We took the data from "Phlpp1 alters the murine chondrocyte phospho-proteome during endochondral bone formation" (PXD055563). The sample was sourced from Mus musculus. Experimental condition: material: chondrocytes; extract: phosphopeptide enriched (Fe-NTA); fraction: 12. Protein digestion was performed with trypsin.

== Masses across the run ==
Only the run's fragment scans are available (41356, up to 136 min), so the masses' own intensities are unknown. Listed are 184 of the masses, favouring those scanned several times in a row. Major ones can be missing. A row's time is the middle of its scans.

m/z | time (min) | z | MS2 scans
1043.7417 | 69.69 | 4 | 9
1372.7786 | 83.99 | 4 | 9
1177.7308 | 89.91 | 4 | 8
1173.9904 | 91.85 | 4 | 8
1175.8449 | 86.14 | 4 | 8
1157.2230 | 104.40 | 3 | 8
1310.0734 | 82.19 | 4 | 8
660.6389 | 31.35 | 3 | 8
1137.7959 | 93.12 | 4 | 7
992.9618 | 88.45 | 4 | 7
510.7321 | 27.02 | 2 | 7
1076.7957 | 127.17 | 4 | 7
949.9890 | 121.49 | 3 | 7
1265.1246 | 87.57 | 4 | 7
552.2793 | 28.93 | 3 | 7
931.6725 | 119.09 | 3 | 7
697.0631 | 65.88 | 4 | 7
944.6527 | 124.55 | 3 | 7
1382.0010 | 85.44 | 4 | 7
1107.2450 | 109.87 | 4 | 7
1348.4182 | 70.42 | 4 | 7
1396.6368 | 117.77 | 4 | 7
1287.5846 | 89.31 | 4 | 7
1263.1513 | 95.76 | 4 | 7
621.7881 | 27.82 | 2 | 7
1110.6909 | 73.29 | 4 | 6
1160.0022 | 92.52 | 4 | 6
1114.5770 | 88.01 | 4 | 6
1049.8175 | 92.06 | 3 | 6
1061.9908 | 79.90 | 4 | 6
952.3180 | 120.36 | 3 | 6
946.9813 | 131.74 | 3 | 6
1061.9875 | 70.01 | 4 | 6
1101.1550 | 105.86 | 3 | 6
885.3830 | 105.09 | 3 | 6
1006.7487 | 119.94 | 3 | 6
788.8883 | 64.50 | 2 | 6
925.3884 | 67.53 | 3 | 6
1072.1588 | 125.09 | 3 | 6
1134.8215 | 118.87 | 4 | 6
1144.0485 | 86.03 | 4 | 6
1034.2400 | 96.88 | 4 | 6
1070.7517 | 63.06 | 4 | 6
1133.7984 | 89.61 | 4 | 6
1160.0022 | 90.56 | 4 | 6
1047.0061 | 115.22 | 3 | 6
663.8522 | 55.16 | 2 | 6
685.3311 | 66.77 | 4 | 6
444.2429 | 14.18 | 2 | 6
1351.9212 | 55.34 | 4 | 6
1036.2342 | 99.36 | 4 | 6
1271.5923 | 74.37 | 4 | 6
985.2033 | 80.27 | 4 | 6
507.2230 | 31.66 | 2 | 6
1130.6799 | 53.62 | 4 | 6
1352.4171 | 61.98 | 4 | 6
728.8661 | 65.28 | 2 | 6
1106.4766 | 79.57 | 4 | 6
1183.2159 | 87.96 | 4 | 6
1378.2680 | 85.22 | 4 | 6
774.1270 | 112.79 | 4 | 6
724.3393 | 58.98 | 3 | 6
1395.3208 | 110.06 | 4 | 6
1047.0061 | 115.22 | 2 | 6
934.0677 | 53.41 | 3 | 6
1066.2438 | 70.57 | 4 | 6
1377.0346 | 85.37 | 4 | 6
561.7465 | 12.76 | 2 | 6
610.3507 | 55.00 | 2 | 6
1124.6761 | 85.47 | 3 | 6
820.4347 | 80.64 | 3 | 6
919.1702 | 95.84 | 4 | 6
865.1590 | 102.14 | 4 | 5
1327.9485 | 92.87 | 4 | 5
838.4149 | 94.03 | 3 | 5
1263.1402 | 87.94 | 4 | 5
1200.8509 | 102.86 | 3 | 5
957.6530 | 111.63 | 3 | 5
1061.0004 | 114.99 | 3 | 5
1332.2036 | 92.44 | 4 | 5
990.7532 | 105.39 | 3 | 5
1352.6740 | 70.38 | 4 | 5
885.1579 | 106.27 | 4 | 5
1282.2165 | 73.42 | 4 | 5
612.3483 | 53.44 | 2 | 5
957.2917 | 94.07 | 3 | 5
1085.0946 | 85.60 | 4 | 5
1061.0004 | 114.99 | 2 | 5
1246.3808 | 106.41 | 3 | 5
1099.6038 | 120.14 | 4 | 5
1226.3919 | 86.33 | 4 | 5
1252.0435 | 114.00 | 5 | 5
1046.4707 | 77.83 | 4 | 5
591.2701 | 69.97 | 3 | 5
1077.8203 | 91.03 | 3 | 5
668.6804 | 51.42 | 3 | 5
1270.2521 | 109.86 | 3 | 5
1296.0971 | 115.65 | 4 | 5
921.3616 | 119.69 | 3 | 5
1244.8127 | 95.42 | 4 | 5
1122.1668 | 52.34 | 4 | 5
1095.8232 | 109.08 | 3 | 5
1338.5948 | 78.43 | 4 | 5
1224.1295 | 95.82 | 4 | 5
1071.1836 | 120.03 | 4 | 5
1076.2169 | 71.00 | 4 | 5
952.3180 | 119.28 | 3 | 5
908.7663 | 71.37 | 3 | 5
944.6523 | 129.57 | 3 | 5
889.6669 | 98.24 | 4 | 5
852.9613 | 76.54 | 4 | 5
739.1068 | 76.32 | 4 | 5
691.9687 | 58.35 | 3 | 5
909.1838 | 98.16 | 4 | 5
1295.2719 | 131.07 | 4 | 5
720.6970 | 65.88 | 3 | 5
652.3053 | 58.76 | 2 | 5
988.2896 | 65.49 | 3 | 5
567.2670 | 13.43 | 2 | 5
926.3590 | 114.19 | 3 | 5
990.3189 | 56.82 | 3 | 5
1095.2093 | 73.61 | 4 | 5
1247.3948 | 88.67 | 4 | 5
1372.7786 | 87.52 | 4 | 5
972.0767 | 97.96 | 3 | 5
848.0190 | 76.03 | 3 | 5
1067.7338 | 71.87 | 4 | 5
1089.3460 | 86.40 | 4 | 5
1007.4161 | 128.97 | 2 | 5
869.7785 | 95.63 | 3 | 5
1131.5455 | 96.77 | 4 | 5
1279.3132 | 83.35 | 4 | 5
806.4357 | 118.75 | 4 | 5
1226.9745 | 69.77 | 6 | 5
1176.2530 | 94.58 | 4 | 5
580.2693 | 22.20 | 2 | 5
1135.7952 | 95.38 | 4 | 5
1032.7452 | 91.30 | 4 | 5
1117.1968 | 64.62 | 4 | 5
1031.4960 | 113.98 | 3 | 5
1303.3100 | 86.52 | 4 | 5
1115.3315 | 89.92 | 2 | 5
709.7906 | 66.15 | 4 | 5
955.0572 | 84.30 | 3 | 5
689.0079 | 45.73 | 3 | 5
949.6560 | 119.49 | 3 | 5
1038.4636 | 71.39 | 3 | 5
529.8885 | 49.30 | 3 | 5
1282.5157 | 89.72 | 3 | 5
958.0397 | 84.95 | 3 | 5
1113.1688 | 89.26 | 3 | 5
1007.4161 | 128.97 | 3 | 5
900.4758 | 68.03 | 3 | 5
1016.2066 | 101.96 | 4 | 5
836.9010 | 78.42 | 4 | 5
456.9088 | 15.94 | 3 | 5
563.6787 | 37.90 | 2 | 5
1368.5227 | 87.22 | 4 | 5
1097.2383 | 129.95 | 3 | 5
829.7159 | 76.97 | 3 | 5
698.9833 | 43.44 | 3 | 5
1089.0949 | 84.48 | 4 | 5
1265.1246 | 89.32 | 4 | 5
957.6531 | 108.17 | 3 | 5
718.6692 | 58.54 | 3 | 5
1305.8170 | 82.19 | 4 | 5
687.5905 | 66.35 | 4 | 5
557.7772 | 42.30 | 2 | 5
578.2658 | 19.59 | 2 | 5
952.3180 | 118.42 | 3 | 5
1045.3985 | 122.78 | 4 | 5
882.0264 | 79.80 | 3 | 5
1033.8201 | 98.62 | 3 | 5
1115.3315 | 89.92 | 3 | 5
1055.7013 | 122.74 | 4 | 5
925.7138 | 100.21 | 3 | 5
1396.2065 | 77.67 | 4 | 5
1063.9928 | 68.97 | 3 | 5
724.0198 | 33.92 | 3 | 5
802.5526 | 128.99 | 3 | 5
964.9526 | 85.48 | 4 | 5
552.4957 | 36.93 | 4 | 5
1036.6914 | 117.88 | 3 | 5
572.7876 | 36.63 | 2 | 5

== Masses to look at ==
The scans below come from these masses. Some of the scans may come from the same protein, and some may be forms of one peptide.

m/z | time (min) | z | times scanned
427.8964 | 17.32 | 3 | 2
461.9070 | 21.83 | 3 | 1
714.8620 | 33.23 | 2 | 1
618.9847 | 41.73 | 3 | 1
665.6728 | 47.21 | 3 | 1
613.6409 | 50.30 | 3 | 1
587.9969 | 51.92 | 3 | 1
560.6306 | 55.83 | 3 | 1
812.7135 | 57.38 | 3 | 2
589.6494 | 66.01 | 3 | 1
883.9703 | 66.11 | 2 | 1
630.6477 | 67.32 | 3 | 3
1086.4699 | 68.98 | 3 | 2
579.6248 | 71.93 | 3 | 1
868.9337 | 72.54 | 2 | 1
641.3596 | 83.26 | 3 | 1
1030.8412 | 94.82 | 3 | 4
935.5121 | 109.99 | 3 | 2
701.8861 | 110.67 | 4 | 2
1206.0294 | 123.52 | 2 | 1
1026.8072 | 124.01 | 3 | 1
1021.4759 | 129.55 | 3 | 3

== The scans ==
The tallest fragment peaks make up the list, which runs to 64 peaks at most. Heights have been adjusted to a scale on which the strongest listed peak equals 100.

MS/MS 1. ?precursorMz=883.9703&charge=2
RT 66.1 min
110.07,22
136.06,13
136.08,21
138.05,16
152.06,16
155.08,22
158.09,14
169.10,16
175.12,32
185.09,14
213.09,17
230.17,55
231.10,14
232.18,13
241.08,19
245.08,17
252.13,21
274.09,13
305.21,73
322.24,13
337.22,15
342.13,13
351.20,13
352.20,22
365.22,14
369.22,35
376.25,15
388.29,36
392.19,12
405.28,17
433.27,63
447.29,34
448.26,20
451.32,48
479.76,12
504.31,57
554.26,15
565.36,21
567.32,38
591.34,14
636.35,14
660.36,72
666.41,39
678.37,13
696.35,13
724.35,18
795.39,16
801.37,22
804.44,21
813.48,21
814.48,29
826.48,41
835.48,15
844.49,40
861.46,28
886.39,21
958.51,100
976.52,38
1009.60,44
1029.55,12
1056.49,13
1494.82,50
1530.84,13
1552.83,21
Ion assignments: y1 (451.32) | y2 (565.36) | y3 (666.41) | y4 (813.48) | y6 (1009.60) | b1 (433.27) | b2 (504.31) | b3 (591.34) | b4-H3PO4 (660.36) | a1 (405.28) | cleaved tag (305.21)
Sequence: [TMTpro]-QASS[Phospho]PVFTNK[TMTpro]
Probability correct: 99%
Also possible: none
Source protein: Leucine zipper protein 1 (Luzp1, Q8R4U7)

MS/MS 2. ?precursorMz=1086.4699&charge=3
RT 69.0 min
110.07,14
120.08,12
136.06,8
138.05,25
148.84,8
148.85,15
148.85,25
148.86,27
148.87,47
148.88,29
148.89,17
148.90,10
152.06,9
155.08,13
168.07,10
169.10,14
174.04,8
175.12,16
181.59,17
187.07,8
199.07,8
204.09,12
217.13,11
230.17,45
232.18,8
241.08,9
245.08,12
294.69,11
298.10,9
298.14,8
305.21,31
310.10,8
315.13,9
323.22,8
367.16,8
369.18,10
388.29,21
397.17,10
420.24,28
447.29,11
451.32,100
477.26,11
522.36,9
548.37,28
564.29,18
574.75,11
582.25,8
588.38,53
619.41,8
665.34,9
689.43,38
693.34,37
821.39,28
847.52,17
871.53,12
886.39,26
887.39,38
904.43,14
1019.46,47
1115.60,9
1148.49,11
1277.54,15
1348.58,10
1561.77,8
Ion assignments: y1 (451.32) | y2 (588.38) | y2²⁺ (294.69) | y3 (689.43) | b1 (420.24) | b2 (477.26) | b3 (564.29) | b4 (693.34) | b5 (821.39) | y5-CH4SO (871.53) | y7-CH4SO (1115.60) | b6-H3PO4 (904.43) | b7-H3PO4 (1019.46) | b8-H3PO4 (1148.49) | b9-H3PO4 (1277.54) | b10-H3PO4 (1348.58) | a4 (665.34) | immonium H (110.07) | immonium F (120.08) | cleaved tag (305.21)
Sequence: [TMTpro]-DGSEQT[Phospho]DEEAEGPFSDDEM[Oxidation]VTHK[TMTpro]
Probability correct: 99%
Also possible: none
Source protein: Receptor expression-enhancing protein 3 (Reep3, Q99KK1)

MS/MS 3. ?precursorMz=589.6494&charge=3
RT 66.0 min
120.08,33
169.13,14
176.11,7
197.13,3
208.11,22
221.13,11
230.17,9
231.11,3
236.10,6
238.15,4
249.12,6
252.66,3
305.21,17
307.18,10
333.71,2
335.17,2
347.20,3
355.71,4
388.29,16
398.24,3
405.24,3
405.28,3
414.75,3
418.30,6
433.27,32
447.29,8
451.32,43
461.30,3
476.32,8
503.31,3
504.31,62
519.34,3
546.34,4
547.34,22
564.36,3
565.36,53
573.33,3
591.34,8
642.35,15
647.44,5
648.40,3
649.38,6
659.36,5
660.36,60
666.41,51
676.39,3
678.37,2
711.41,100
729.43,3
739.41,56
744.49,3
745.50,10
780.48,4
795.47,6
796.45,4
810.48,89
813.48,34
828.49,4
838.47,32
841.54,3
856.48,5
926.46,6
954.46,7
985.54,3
Same neutral mass as scan 1, in a different charge state and at about the same time. Shared peaks include scan 1's b1, b2, b3, y1, y2, y3 and y4.
Ion assignments: y1 (451.32) | y2 (565.36) | y3 (666.41) | y3²⁺ (333.71) | y4 (813.48) | b1 (433.27) | b2 (504.31) | b3 (591.34) | b6 (954.46) | y3-H2O (648.40) | y3-NH3 (649.38) | y4-H2O (795.47) | y4-NH3 (796.45) | y4-H2O²⁺ (398.24) | b3-H2O (573.33) | b4-H3PO4 (660.36) | b6-H3PO4 (856.48) | a1 (405.28) | a2 (476.32) | a6 (926.46) | internal PV-CO (169.13) | internal PV (197.13) | internal FT-CO (221.13) | internal FT-H2O (231.11) | internal FT (249.12) | immonium F (120.08) | cleaved tag (305.21)
Sequence: [TMTpro]-QASS[Phospho]PVFTNK[TMTpro]
Probability correct: 99%
Also possible: none
Source protein: Leucine zipper protein 1 (Luzp1, Q8R4U7)

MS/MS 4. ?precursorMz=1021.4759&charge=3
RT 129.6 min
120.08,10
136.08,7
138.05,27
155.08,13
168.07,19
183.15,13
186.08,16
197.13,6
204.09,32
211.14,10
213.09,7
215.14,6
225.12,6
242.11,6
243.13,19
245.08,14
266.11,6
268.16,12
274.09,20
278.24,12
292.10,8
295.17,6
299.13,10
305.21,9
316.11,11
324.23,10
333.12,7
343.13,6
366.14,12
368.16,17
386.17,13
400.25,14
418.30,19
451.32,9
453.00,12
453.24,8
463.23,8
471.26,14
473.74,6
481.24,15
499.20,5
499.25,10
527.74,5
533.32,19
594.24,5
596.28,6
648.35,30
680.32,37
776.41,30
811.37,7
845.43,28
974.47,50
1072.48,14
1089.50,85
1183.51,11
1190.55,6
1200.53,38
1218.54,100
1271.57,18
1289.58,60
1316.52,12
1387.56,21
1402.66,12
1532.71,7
Ion assignments: y2 (295.17) | y7 (680.32) | y8 (811.37) | b1 (418.30) | b2 (533.32) | b3 (648.35) | b4 (776.41) | b8 (1316.52) | b9 (1387.56) | b5-H3PO4 (845.43) | b6-H3PO4 (974.47) | b7-H3PO4 (1089.50) | b8-H3PO4 (1218.54) | b9-H3PO4 (1289.58) | b10-H3PO4 (1402.66) | internal GP (155.08) | internal PL-CO (183.15) | internal PL (211.14) | internal LE-CO (215.14) | internal LE-H2O (225.12) | internal PGS (242.11) | internal LE (243.13) | internal ED (245.08) | internal GPL (268.16) | internal PGSG (299.13) | internal DEA (316.11) | internal PLI (324.23) | internal PGSGS (386.17) | internal PGSGSI (499.25) | immonium Y (136.08) | cleaved tag (305.21)
Sequence: [TMTpro]-LDDQS[Phospho]EDEALELEGPLIMPGSGSIY
Probability correct: 99%
Also possible: none
Source protein: Fermitin family homolog 2 (Fermt2, Q8CIB5)

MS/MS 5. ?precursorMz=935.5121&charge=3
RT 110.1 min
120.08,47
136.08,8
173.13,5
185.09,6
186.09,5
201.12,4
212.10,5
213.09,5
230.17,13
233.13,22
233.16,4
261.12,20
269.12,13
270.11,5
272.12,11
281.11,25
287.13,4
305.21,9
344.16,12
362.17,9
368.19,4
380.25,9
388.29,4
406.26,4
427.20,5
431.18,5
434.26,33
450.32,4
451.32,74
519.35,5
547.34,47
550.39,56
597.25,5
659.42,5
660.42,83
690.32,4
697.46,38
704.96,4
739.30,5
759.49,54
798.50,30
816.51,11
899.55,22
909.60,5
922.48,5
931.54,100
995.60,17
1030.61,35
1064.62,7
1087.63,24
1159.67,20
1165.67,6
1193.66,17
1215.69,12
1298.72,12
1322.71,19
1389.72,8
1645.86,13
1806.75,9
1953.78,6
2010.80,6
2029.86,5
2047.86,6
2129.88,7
Ion assignments: y1 (451.32) | y2 (550.39) | y3 (697.46) | y4 (798.50) | y5 (899.55) | y7 (1159.67) | y9 (1389.72) | b1 (434.26) | b2 (547.34) | b3 (660.42) | b4 (759.49) | b5 (816.51) | b6 (931.54) | b7 (1030.61) | b8 (1087.63) | b9 (1215.69) | b13 (1645.86) | b10-H2O (1298.72) | a1 (406.26) | a2 (519.35) | internal TV-CO (173.13) | internal DP-CO (185.09) | internal GQ (186.09) | internal TV (201.12) | internal DP (213.09) | internal PY-CO (233.13) | internal PY (261.12) | internal GQT-H2O (269.12) | internal VGD (272.12) | internal GQT (287.13) | internal PYT-H2O (344.16) | internal PYT (362.17) | internal TVDD (431.18) | immonium F (120.08) | immonium Y (136.08) | cleaved tag (305.21)
Sequence: [TMTpro]-EILVGDVGQTVDDPYTTFVK[TMTpro]
Probability correct: 99%
Also possible: none
Source protein: Cofilin-1 (Cfl1, P18760)

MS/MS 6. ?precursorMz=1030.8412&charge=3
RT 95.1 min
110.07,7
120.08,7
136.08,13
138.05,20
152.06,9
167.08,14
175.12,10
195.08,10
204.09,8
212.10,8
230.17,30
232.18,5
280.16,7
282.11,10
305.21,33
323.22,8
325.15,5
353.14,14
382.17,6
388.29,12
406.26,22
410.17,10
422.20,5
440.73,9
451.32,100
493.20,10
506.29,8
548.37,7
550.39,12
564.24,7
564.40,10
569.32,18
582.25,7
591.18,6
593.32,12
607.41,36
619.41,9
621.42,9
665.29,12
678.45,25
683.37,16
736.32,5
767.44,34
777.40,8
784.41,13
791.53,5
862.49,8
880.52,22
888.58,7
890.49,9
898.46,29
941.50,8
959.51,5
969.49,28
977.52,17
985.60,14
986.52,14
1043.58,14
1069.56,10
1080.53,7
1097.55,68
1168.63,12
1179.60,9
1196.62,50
Ion assignments: y1 (451.32) | y2 (550.39) | y3 (607.41) | y4 (767.44) | y5 (880.52) | y6 (1043.58) | b1 (406.26) | b2 (569.32) | b3 (683.37) | b4 (784.41) | b5 (898.46) | b6 (969.49) | b7 (1097.55) | b8 (1196.62) | b7-NH3 (1080.53) | b8-NH3 (1179.60) | a6 (941.50) | a7 (1069.56) | a8 (1168.63) | internal YNTN (493.20) | immonium Y (136.08) | cleaved tag (305.21)
Sequence: [TMTpro]-TYNTNAQVPDS[Phospho]AGTATAYLC[Carbamidomethyl]GVK[TMTpro]
Probability correct: 50%
Also possible: [TMTpro]-TYNTNAQVPDSAGT[Phospho]ATAYLC[Carbamidomethyl]GVK[TMTpro], probability 25%; [TMTpro]-TYNTNAQVPDSAGTAT[Phospho]AYLC[Carbamidomethyl]GVK[TMTpro], probability 20%
These differ only in where the modification sits.
Source protein: Alkaline phosphatase, tissue-nonspecific isozyme (Alpl, P09242)

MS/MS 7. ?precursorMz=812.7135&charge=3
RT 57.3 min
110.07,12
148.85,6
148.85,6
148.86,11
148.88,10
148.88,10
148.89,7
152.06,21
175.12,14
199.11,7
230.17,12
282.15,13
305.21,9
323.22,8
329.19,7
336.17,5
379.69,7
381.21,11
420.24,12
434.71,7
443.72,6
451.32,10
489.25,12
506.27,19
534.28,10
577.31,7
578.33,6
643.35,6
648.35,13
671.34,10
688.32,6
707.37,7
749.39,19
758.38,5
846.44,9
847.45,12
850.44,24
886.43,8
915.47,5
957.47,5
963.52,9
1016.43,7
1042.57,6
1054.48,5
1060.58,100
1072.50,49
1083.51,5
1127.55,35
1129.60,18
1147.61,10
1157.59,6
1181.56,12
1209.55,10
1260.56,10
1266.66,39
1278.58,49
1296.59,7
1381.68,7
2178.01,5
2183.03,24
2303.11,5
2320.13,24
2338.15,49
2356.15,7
Ion assignments: y1 (175.12) | y4 (506.27) | y5 (577.31) | y6 (648.35) | y7 (749.39) | y8 (850.44) | y9 (963.52) | y10 (1060.58) | b1 (420.24) | b2 (534.28) | b3 (671.34) | b3²⁺ (336.17) | b4 (758.38) | b4²⁺ (379.69) | b5 (886.43) | b5²⁺ (443.72) | b6 (957.47) | b7 (1072.50) | b8 (1209.55) | y4-NH3 (489.25) | y10-H2O (1042.57) | y11-H3PO4 (1129.60) | y12-H3PO4 (1266.66) | y13-H3PO4 (1381.68) | b5-H2O²⁺ (434.71) | b7-H2O (1054.48) | b9-H3PO4 (1278.58) | b10-H3PO4²⁺ (688.32) | a3 (643.35) | a8 (1181.56) | immonium H (110.07) | cleaved tag (305.21)
Sequence: [TMTpro]-DNHSQADHS[Phospho]PLTTAAPFSR
Probability correct: 99%
Also possible: none
Source protein: SH3 domain-binding protein 1 (Sh3bp1, P55194)

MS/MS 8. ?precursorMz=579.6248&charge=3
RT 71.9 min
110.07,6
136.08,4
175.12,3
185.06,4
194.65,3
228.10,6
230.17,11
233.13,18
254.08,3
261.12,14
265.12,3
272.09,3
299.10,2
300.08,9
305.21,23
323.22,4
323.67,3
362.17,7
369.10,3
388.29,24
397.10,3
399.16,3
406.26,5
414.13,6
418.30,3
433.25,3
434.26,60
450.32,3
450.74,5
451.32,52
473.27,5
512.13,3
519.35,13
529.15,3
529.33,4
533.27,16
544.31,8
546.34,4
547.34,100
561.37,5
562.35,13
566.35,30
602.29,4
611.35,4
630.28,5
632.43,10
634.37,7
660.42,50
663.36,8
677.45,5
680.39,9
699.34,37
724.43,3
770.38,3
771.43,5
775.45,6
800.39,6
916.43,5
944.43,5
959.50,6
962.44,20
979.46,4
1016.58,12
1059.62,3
Ion assignments: y1 (451.32) | y2 (566.35) | y3 (680.39) | b1 (434.26) | b2 (547.34) | b3 (660.42) | b4 (775.45) | y3-NH3 (663.36) | y6-H3PO4 (979.46) | b2-H2O (529.33) | b6-H3PO4 (959.50) | a1 (406.26) | a2 (519.35) | a3 (632.43) | cleaved tag (305.21)
Sequence: [TMTpro]-ELLDS[Phospho]DNDK[TMTpro]
Probability correct: 99%
Also possible: none
Source protein: Bromodomain PHD finger transcription factor (Bptf, A2A654)

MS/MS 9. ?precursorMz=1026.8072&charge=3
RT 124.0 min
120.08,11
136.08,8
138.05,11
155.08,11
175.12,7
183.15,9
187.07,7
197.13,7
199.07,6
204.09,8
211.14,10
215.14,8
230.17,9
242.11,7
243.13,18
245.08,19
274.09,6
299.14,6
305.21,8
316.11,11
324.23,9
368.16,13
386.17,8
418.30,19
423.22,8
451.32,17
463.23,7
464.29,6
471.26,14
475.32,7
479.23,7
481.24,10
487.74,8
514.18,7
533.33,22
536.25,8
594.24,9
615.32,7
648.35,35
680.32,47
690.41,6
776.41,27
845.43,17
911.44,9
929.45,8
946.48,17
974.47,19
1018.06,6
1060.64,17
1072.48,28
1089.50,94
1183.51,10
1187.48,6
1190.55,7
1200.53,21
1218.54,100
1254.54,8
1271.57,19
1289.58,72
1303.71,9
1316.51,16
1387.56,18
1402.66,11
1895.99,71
Against scan 4, this peptide measures about 15.99 Da heavier. The peaks in common include that scan's b1, b2, b3, b4, b8, b9 and y7.
Ion assignments: y7 (680.32) | b1 (418.30) | b2 (533.33) | b3 (648.35) | b4 (776.41) | b7 (1187.48) | b8 (1316.51) | b9 (1387.56) | b5-H3PO4 (845.43) | b6-H3PO4 (974.47) | b7-H3PO4 (1089.50) | b8-H3PO4 (1218.54) | b9-H3PO4 (1289.58) | b10-H3PO4 (1402.66) | internal GP (155.08) | internal PL-CO (183.15) | internal EG (187.07) | internal PL (211.14) | internal LE-CO (215.14) | internal PGS (242.11) | internal LE (243.13) | internal ED (245.08) | internal PGSG (299.14) | internal DEA (316.11) | internal PLI (324.23) | internal PGSGS (386.17) | internal PLIM[Oxidation] (471.26) | immonium Y (136.08) | cleaved tag (305.21)
Sequence: [TMTpro]-LDDQS[Phospho]EDEALELEGPLIM[Oxidation]PGSGSIY
Probability correct: 85%
Also possible: [TMTpro]-LDDQS[Phospho]EDEALELEGP[Oxidation]LIMPGSGSIY, probability 5%
These differ only in where the modification sits.
Source protein: Fermitin family homolog 2 (Fermt2, Q8CIB5)

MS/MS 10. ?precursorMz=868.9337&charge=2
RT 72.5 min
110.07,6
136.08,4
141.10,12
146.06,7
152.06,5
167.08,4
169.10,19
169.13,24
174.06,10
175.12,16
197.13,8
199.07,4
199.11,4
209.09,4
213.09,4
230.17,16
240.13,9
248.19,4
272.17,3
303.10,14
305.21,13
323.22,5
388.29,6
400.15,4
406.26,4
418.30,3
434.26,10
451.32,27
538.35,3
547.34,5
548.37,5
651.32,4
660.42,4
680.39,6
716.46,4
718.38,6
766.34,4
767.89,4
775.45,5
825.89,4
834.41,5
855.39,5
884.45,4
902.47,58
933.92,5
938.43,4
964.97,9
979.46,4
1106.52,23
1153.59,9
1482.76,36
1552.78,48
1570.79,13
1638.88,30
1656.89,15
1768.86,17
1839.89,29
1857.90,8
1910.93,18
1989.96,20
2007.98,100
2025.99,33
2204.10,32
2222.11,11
The same neutral mass as scan 8, at another charge. Shared peaks include that scan's b1, b2, b3, b4, y1 and y3.
Ion assignments: y1 (451.32) | y3 (680.39) | b1 (434.26) | b2 (547.34) | b3 (660.42) | b4 (775.45) | y6-H3PO4 (979.46) | a1 (406.26) | cleaved tag (305.21)
Sequence: [TMTpro]-ELLDS[Phospho]DNDK[TMTpro]
Probability correct: 90%
Also possible: none
Source protein: Bromodomain PHD finger transcription factor (Bptf, A2A654)

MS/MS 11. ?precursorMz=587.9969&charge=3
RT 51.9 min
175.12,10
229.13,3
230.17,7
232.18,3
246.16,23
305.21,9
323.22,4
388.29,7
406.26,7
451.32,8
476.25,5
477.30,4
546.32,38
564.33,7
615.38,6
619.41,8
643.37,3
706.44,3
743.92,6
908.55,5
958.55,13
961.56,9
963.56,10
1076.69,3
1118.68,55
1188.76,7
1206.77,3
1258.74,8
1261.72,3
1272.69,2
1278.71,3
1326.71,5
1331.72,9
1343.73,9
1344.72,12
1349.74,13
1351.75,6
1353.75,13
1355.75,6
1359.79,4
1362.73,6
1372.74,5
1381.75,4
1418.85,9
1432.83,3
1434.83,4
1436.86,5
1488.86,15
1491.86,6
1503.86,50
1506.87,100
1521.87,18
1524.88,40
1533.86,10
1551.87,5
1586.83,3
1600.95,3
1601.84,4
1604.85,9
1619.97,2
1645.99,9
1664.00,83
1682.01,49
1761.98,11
Ion assignments: y1 (175.12) | y2 (246.16) | y4 (476.25) | y5 (908.55) | y7 (1118.68) | b1 (406.26) | b2 (477.30) | y2-NH3 (229.13) | y9-H3PO4 (1258.74) | b3-H3PO4 (546.32) | b4-H3PO4 (643.37) | b6-H3PO4 (1188.76) | b8-H3PO4 (1418.85) | precursor (1761.98) | cleaved tag (305.21)
Sequence: [TMTpro]-TAS[Phospho]PLK[TMTpro]TEAR
Probability correct: 99%
Also possible: none
Source protein: Anillin (Anln, Q8K298)

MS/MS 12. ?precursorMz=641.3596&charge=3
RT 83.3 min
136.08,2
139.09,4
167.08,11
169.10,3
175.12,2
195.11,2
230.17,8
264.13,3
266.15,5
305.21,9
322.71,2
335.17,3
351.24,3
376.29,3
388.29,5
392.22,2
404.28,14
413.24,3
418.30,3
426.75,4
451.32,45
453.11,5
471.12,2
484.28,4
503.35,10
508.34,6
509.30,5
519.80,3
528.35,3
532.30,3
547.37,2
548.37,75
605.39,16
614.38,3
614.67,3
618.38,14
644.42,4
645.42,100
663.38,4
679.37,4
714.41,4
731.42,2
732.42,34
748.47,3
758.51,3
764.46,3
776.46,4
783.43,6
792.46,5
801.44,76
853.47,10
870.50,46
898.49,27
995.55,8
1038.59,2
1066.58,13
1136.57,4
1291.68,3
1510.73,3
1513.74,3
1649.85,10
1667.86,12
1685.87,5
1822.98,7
Ion assignments: y1 (451.32) | y2 (548.37) | y3 (645.42) | y4 (758.51) | b1 (404.28) | b2 (503.35) | b3 (618.38) | b4 (732.42) | b4-H2O (714.41) | b5-H3PO4 (801.44) | b6-H3PO4 (898.49) | b7-H3PO4 (995.55) | b8-H3PO4 (1066.58) | a1 (376.29) | internal PA (169.10) | internal PP (195.11) | internal PPA (266.15) | cleaved tag (305.21)
Sequence: [TMTpro]-VVDNS[Phospho]PPALPPK[TMTpro]
Probability correct: 99%
Also possible: none
Source protein: CRK SH3-binding GNRP (Rapgef1, Q3UHC1)

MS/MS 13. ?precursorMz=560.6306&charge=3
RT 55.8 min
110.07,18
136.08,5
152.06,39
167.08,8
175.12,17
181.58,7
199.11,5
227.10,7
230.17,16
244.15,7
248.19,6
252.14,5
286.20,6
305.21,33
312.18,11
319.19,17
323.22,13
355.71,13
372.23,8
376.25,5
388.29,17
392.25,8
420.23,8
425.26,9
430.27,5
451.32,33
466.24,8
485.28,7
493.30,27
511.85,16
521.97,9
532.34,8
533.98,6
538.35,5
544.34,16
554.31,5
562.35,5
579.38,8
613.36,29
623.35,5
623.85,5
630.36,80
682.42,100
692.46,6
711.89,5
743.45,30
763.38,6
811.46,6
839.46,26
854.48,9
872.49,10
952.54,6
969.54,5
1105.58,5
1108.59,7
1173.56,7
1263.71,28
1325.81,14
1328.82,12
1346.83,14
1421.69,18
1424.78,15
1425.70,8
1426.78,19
Ion assignments: -
Sequence: not identified

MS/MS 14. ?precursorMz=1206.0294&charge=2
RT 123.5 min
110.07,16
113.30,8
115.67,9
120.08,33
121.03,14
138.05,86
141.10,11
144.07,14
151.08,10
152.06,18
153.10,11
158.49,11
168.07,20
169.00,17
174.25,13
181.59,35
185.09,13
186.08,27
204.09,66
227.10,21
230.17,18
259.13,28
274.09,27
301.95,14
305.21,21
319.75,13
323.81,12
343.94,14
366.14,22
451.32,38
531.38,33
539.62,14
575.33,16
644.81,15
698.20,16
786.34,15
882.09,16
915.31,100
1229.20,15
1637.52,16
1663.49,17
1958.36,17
Ion assignments: y1 (451.32) | b2 (185.09) | immonium H (110.07) | cleaved tag (305.21)
Sequence: [Acetyl]-AARMEITLS[Phospho]THTEDS[Phospho]DK[TMTpro]
Probability correct: 10%
Also possible: [Acetyl]-AARMEIT[Phospho]LSTHTEDS[Phospho]DK[TMTpro], probability 5%; [Acetyl]-AARMEITLST[Phospho]HTEDS[Phospho]DK[TMTpro], probability 5%; [Acetyl]-AARMEITLSTHT[Phospho]EDS[Phospho]DK[TMTpro], probability 5%
These differ only in where the modification sits.
Source protein: Zinc finger protein 174 (Zfp174, B9EJW5), if the peptide is right

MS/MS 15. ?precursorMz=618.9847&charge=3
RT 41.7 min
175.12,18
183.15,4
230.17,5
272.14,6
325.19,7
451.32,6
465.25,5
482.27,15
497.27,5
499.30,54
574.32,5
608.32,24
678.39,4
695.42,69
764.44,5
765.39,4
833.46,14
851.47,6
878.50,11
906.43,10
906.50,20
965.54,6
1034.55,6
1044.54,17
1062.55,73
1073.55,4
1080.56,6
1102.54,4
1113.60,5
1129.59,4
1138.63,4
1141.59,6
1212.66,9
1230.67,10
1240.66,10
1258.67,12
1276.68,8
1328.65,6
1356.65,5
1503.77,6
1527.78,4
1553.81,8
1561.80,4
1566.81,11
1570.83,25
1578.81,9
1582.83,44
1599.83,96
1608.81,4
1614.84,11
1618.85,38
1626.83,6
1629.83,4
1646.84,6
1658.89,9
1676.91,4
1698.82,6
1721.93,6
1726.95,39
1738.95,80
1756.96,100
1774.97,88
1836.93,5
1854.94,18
Ion assignments: y1 (175.12) | y4 (499.30) | y6 (695.42) | b5 (906.50) | b6²⁺ (497.27) | b9 (1356.65) | y2-NH3 (272.14) | y4-NH3 (482.27) | y6-NH3 (678.39) | y7-H3PO4 (764.44) | y8-H3PO4 (851.47) | b7-H3PO4 (1062.55) | b9-H3PO4 (1258.67) | a5 (878.50) | a9 (1328.65) | precursor (1854.94) | internal PLN (325.19)
Sequence: [TMTpro]-RQSTESS[Phospho]PVPLNR
Probability correct: 98%
Also possible: none
Source protein: Bromodomain adjacent to zinc finger domain protein 1A (Baz1a, O88379)

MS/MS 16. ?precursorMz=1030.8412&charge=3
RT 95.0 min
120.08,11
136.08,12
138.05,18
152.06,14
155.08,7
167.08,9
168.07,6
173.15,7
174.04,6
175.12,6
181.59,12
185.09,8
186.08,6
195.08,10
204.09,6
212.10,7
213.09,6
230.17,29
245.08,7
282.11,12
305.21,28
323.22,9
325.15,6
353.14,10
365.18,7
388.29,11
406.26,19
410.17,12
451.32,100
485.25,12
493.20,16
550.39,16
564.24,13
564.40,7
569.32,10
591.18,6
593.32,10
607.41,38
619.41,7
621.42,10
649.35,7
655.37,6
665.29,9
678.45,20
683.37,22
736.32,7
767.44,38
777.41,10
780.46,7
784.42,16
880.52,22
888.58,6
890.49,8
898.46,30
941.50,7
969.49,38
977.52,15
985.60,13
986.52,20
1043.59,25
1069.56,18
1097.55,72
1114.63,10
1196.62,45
Ion assignments: y1 (451.32) | y2 (550.39) | y3 (607.41) | y4 (767.44) | y5 (880.52) | y6 (1043.59) | y7 (1114.63) | b1 (406.26) | b2 (569.32) | b3 (683.37) | b4 (784.42) | b5 (898.46) | b6 (969.49) | b7 (1097.55) | b8 (1196.62) | a3 (655.37) | a6 (941.50) | a7 (1069.56) | internal PD-CO (185.09) | internal PD (213.09) | internal YNTN (493.20) | immonium Y (136.08) | cleaved tag (305.21)
Sequence: [TMTpro]-TYNTNAQVPDS[Phospho]AGTATAYLC[Carbamidomethyl]GVK[TMTpro]
Probability correct: 55%
Also possible: [TMTpro]-TYNTNAQVPDSAGT[Phospho]ATAYLC[Carbamidomethyl]GVK[TMTpro], probability 25%; [TMTpro]-TYNTNAQVPDSAGTAT[Phospho]AYLC[Carbamidomethyl]GVK[TMTpro], probability 15%
These differ only in where the modification sits.
Source protein: Alkaline phosphatase, tissue-nonspecific isozyme (Alpl, P09242)

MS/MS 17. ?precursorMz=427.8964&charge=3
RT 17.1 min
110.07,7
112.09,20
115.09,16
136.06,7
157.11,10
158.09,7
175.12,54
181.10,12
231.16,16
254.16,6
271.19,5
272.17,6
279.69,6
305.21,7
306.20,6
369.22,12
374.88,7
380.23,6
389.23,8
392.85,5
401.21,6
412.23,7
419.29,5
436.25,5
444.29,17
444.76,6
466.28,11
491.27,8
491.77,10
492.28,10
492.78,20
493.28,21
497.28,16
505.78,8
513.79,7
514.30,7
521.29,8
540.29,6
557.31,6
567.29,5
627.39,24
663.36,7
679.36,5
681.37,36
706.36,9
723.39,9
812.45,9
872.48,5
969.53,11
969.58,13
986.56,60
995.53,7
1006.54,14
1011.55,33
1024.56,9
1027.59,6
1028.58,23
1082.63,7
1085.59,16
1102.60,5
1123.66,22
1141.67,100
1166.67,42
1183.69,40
Ion assignments: y1 (175.12) | y4 (557.31) | b1²⁺ (231.16) | b2²⁺ (279.69) | y1-H2O (157.11) | y1-NH3 (158.09) | y4-NH3 (540.29) | y6-H3PO4 (723.39) | b3-H3PO4 (627.39) | immonium R-NH3 (112.09) | cleaved tag (305.21)
Sequence: [TMTpro]-RPS[Phospho]PERR
Probability correct: 90%
Also possible: none
Source protein: Protein CBFA2T2 (Cbfa2t2, O70374)

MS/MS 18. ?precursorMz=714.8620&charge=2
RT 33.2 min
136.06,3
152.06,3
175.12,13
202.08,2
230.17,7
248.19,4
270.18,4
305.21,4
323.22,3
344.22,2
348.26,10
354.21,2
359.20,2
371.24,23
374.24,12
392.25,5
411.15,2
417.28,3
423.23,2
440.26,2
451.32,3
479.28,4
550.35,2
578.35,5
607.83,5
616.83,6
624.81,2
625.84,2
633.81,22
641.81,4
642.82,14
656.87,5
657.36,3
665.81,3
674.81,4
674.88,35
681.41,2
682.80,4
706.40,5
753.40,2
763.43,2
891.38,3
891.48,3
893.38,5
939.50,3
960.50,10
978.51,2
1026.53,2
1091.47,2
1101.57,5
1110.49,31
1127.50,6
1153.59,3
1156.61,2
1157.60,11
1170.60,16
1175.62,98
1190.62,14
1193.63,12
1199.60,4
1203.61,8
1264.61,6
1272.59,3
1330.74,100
Ion assignments: y1 (175.12) | y3 (371.24) | b1 (392.25) | b2 (479.28) | b3 (578.35) | b4 (706.40) | b5 (763.43) | b6 (891.48) | y3-NH3 (354.21) | y4-H3PO4 (440.26) | y7-H3PO4 (753.40) | y9-H3PO4 (939.50) | b7-H3PO4 (960.50) | a3 (550.35) | cleaved tag (305.21)
Sequence: [TMTpro]-SSVQGQS[Phospho]PVR
Probability correct: 90%
Also possible: none
Source protein: Bromodomain PHD finger transcription factor (Bptf, A2A654)

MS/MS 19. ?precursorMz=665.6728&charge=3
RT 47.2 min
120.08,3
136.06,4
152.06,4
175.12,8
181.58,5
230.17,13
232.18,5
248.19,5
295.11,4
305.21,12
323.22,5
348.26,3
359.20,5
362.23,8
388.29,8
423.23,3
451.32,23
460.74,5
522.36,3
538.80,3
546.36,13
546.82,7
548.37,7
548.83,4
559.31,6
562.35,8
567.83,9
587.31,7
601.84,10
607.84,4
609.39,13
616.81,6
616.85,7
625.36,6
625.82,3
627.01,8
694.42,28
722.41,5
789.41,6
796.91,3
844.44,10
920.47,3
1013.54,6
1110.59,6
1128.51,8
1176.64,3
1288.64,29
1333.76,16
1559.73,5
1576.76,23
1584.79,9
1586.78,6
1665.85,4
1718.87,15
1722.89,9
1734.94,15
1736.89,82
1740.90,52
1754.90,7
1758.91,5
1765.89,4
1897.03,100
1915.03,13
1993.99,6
Ion assignments: y1 (451.32) | y2 (522.36) | y3 (609.39) | b5 (920.47) | b5²⁺ (460.74) | b8-H3PO4²⁺ (587.31) | b9-H3PO4 (1288.64) | cleaved tag (305.21)
Sequence: [TMTpro]-SQERDALS[Phospho]DSAK[TMTpro]
Probability correct: 90%
Also possible: none
Source protein: Golgb1 protein (Golgb1, B2RWW2)

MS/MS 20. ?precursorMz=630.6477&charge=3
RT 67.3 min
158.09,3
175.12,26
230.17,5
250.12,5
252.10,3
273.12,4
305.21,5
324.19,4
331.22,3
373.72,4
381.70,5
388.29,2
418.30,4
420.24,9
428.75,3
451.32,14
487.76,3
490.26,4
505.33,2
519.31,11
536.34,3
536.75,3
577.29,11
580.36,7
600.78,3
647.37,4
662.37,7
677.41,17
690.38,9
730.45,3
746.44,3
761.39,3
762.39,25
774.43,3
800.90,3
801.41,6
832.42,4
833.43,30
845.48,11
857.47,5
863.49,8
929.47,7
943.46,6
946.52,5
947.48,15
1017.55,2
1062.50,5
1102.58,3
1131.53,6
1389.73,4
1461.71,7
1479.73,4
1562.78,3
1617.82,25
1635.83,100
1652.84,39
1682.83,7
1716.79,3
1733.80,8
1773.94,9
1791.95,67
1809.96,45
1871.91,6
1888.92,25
Ion assignments: y1 (175.12) | y4 (490.26) | y5 (577.29) | y6 (690.38) | y8 (947.48) | y9 (1062.50) | b1 (418.30) | b2 (505.33) | b3²⁺ (331.22) | b5 (943.46) | b6²⁺ (536.75) | b7²⁺ (600.78) | b11²⁺ (800.90) | y1-NH3 (158.09) | y2-NH3 (273.12) | y7-NH3 (801.41) | y8-H2O (929.47) | y10-H3PO4 (1131.53) | b4-H3PO4 (730.45) | b5-H3PO4 (845.48) | b6-H3PO4²⁺ (487.76) | b7-H3PO4 (1102.58) | b10-H3PO4 (1389.73) | cleaved tag (305.21)
Sequence: [TMTpro]-LSRS[Phospho]DEQLSSLDR
Probability correct: 98%
Also possible: none
Source protein: CRK SH3-binding GNRP (Rapgef1, Q3UHC1)

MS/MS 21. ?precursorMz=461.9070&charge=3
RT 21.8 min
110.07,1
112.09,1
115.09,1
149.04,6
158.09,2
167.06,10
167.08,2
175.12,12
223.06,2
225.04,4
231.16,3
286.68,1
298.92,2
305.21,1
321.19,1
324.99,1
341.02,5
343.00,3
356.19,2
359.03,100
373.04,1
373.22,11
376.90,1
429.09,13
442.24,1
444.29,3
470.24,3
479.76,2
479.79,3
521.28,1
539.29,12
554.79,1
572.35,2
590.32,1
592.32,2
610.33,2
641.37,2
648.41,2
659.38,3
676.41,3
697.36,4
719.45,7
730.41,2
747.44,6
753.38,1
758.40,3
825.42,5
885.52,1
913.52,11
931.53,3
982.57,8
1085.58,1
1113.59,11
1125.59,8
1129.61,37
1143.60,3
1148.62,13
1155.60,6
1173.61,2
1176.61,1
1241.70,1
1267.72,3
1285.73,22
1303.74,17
Ion assignments: y1 (175.12) | y3 (373.22) | b1²⁺ (231.16) | b3 (676.41) | b4 (747.44) | y1-NH3 (158.09) | y3-NH3 (356.19) | y4-H3PO4 (442.24) | y5-H3PO4 (539.29) | y6-H3PO4 (610.33) | y7-H3PO4 (697.36) | y8-H3PO4 (825.42) | b2-NH3 (572.35) | b2-NH3²⁺ (286.68) | b3-NH3 (659.38) | b4-NH3 (730.41) | b6-H3PO4 (913.52) | a3 (648.41) | a4 (719.45) | immonium R-NH3 (112.09) | cleaved tag (305.21)
Sequence: [TMTpro]-RQSAPS[Phospho]PTR
Probability correct: 99%
Also possible: none
Source protein: CRK SH3-binding GNRP (Rapgef1, Q3UHC1)

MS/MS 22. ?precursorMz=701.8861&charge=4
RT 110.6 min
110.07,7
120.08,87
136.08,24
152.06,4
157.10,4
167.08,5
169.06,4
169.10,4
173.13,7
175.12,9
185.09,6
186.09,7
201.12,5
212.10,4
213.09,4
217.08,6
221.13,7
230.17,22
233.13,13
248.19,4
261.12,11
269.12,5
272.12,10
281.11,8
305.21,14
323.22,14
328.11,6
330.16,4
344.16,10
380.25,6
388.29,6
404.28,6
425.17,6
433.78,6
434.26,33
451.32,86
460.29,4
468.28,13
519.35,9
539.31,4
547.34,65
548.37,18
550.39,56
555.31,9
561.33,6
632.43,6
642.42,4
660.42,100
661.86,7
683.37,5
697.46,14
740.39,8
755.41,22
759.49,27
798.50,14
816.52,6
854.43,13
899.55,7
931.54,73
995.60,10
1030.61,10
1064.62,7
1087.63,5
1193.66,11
Same neutral mass as scan 5, at another charge. Recurring here: that scan's b6, b7, b8, y1, y2, y3, y4 and y5.
Ion assignments: y1 (451.32) | y2 (550.39) | y3 (697.46) | y4 (798.50) | y5 (899.55) | b1 (434.26) | b2 (547.34) | b3 (660.42) | b4 (759.49) | b5 (816.52) | b6 (931.54) | b7 (1030.61) | b8 (1087.63) | b3-H2O (642.42) | a2 (519.35) | a3 (632.43) | internal VG (157.10) | internal TV-CO (173.13) | internal DP-CO (185.09) | internal GQ (186.09) | internal TV (201.12) | internal DP (213.09) | internal PY-CO (233.13) | internal PY (261.12) | internal VGD (272.12) | internal DDP (328.11) | immonium F (120.08) | immonium Y (136.08) | cleaved tag (305.21)
Sequence: [TMTpro]-EILVGDVGQTVDDPYTTFVK[TMTpro]
Probability correct: 99%
Also possible: none
Source protein: Cofilin-1 (Cfl1, P18760)

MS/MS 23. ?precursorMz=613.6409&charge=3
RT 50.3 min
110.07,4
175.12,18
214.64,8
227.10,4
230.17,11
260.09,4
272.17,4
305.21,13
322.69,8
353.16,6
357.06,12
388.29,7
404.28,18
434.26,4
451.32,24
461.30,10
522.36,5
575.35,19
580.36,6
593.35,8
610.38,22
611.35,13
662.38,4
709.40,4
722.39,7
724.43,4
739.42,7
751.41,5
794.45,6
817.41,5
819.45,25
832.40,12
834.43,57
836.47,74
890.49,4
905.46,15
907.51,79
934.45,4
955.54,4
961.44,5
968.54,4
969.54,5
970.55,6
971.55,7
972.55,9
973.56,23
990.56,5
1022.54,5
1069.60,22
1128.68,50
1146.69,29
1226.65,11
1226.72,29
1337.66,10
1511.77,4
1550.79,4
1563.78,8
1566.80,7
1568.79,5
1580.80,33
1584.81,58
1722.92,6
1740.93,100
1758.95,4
Ion assignments: y1 (175.12) | y3²⁺ (214.64) | y7 (934.45) | b1 (404.28) | b2 (461.30) | b3 (575.35) | b4 (662.38) | b6 (834.43) | b7 (905.46) | y5-H3PO4 (610.38) | y6-H3PO4 (739.42) | y7-H3PO4 (836.47) | y8-H3PO4 (907.51) | y9-H3PO4 (1022.54) | y13-H3PO4 (1337.66) | b6-NH3 (817.41) | internal SGD (260.09) | cleaved tag (305.21)
Sequence: [TMTpro]-VGNSGDAPELS[Phospho]PRR
Probability correct: 99%
Also possible: none
Source protein: Leucine zipper protein 1 (Luzp1, Q8R4U7)

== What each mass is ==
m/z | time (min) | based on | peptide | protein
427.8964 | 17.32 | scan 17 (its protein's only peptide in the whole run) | [TMTpro]-RPS[Phospho]PERR | Cbfa2t2 (rests on one peptide)
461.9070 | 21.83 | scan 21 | [TMTpro]-RQSAPS[Phospho]PTR | Rapgef1
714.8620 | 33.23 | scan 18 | [TMTpro]-SSVQGQS[Phospho]PVR | Bptf
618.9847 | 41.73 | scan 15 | [TMTpro]-RQSTESS[Phospho]PVPLNR | Baz1a
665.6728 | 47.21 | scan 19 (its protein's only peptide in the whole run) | [TMTpro]-SQERDALS[Phospho]DSAK[TMTpro] | Golgb1 (rests on one peptide)
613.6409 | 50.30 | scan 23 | [TMTpro]-VGNSGDAPELS[Phospho]PRR | Luzp1
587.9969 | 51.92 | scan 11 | [TMTpro]-TAS[Phospho]PLK[TMTpro]TEAR | Anln
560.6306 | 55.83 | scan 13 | unknown | -
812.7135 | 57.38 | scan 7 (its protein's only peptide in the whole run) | [TMTpro]-DNHSQADHS[Phospho]PLTTAAPFSR | Sh3bp1 (rests on one peptide)
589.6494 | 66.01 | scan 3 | [TMTpro]-QASS[Phospho]PVFTNK[TMTpro] | Luzp1
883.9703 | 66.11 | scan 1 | [TMTpro]-QASS[Phospho]PVFTNK[TMTpro] | Luzp1
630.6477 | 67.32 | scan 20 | [TMTpro]-LSRS[Phospho]DEQLSSLDR | Rapgef1
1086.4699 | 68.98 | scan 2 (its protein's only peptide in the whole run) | [TMTpro]-DGSEQT[Phospho]DEEAEGPFSDDEM[Oxidation]VTHK[TMTpro] | Reep3 (rests on one peptide)
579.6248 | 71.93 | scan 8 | [TMTpro]-ELLDS[Phospho]DNDK[TMTpro] | Bptf
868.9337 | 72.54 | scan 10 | [TMTpro]-ELLDS[Phospho]DNDK[TMTpro] | Bptf
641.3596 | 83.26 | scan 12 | [TMTpro]-VVDNS[Phospho]PPALPPK[TMTpro] | Rapgef1
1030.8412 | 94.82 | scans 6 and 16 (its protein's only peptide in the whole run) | [TMTpro]-TYNTNAQVPDS[Phospho]AGTATAYLC[Carbamidomethyl]GVK[TMTpro] (site uncertain) | Alpl (rests on one peptide)
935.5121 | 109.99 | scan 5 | [TMTpro]-EILVGDVGQTVDDPYTTFVK[TMTpro] | Cfl1
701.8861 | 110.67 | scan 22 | [TMTpro]-EILVGDVGQTVDDPYTTFVK[TMTpro] | Cfl1
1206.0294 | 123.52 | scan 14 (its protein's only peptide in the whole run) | [Acetyl]-AARMEITLS[Phospho]THTEDS[Phospho]DK[TMTpro] (only a guess) | Zfp174, if the peptide is right (rests on one peptide)
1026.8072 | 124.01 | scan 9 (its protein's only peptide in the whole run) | [TMTpro]-LDDQS[Phospho]EDEALELEGPLIM[Oxidation]PGSGSIY (site uncertain) | Fermt2 (rests on one peptide)
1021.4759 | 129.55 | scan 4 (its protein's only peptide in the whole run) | [TMTpro]-LDDQS[Phospho]EDEALELEGPLIMPGSGSIY | Fermt2 (rests on one peptide)

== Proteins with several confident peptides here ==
- Scans 1, 3 and 23: 2 peptides of Leucine zipper protein 1 (Luzp1, Q8R4U7). These scans cover residues 421-430 and 972-985 of its 1068 residues.
- Scans 8, 10 and 18: 2 peptides of Bromodomain PHD finger transcription factor (Bptf, A2A654). These scans cover residues 1129-1137 and 2456-2465 of its 3036 residues.
- Scans 12, 20 and 21: 3 peptides of CRK SH3-binding GNRP (Rapgef1, Q3UHC1). These scans cover residues 293-304, 306-314 and 372-384 of its 1224 residues.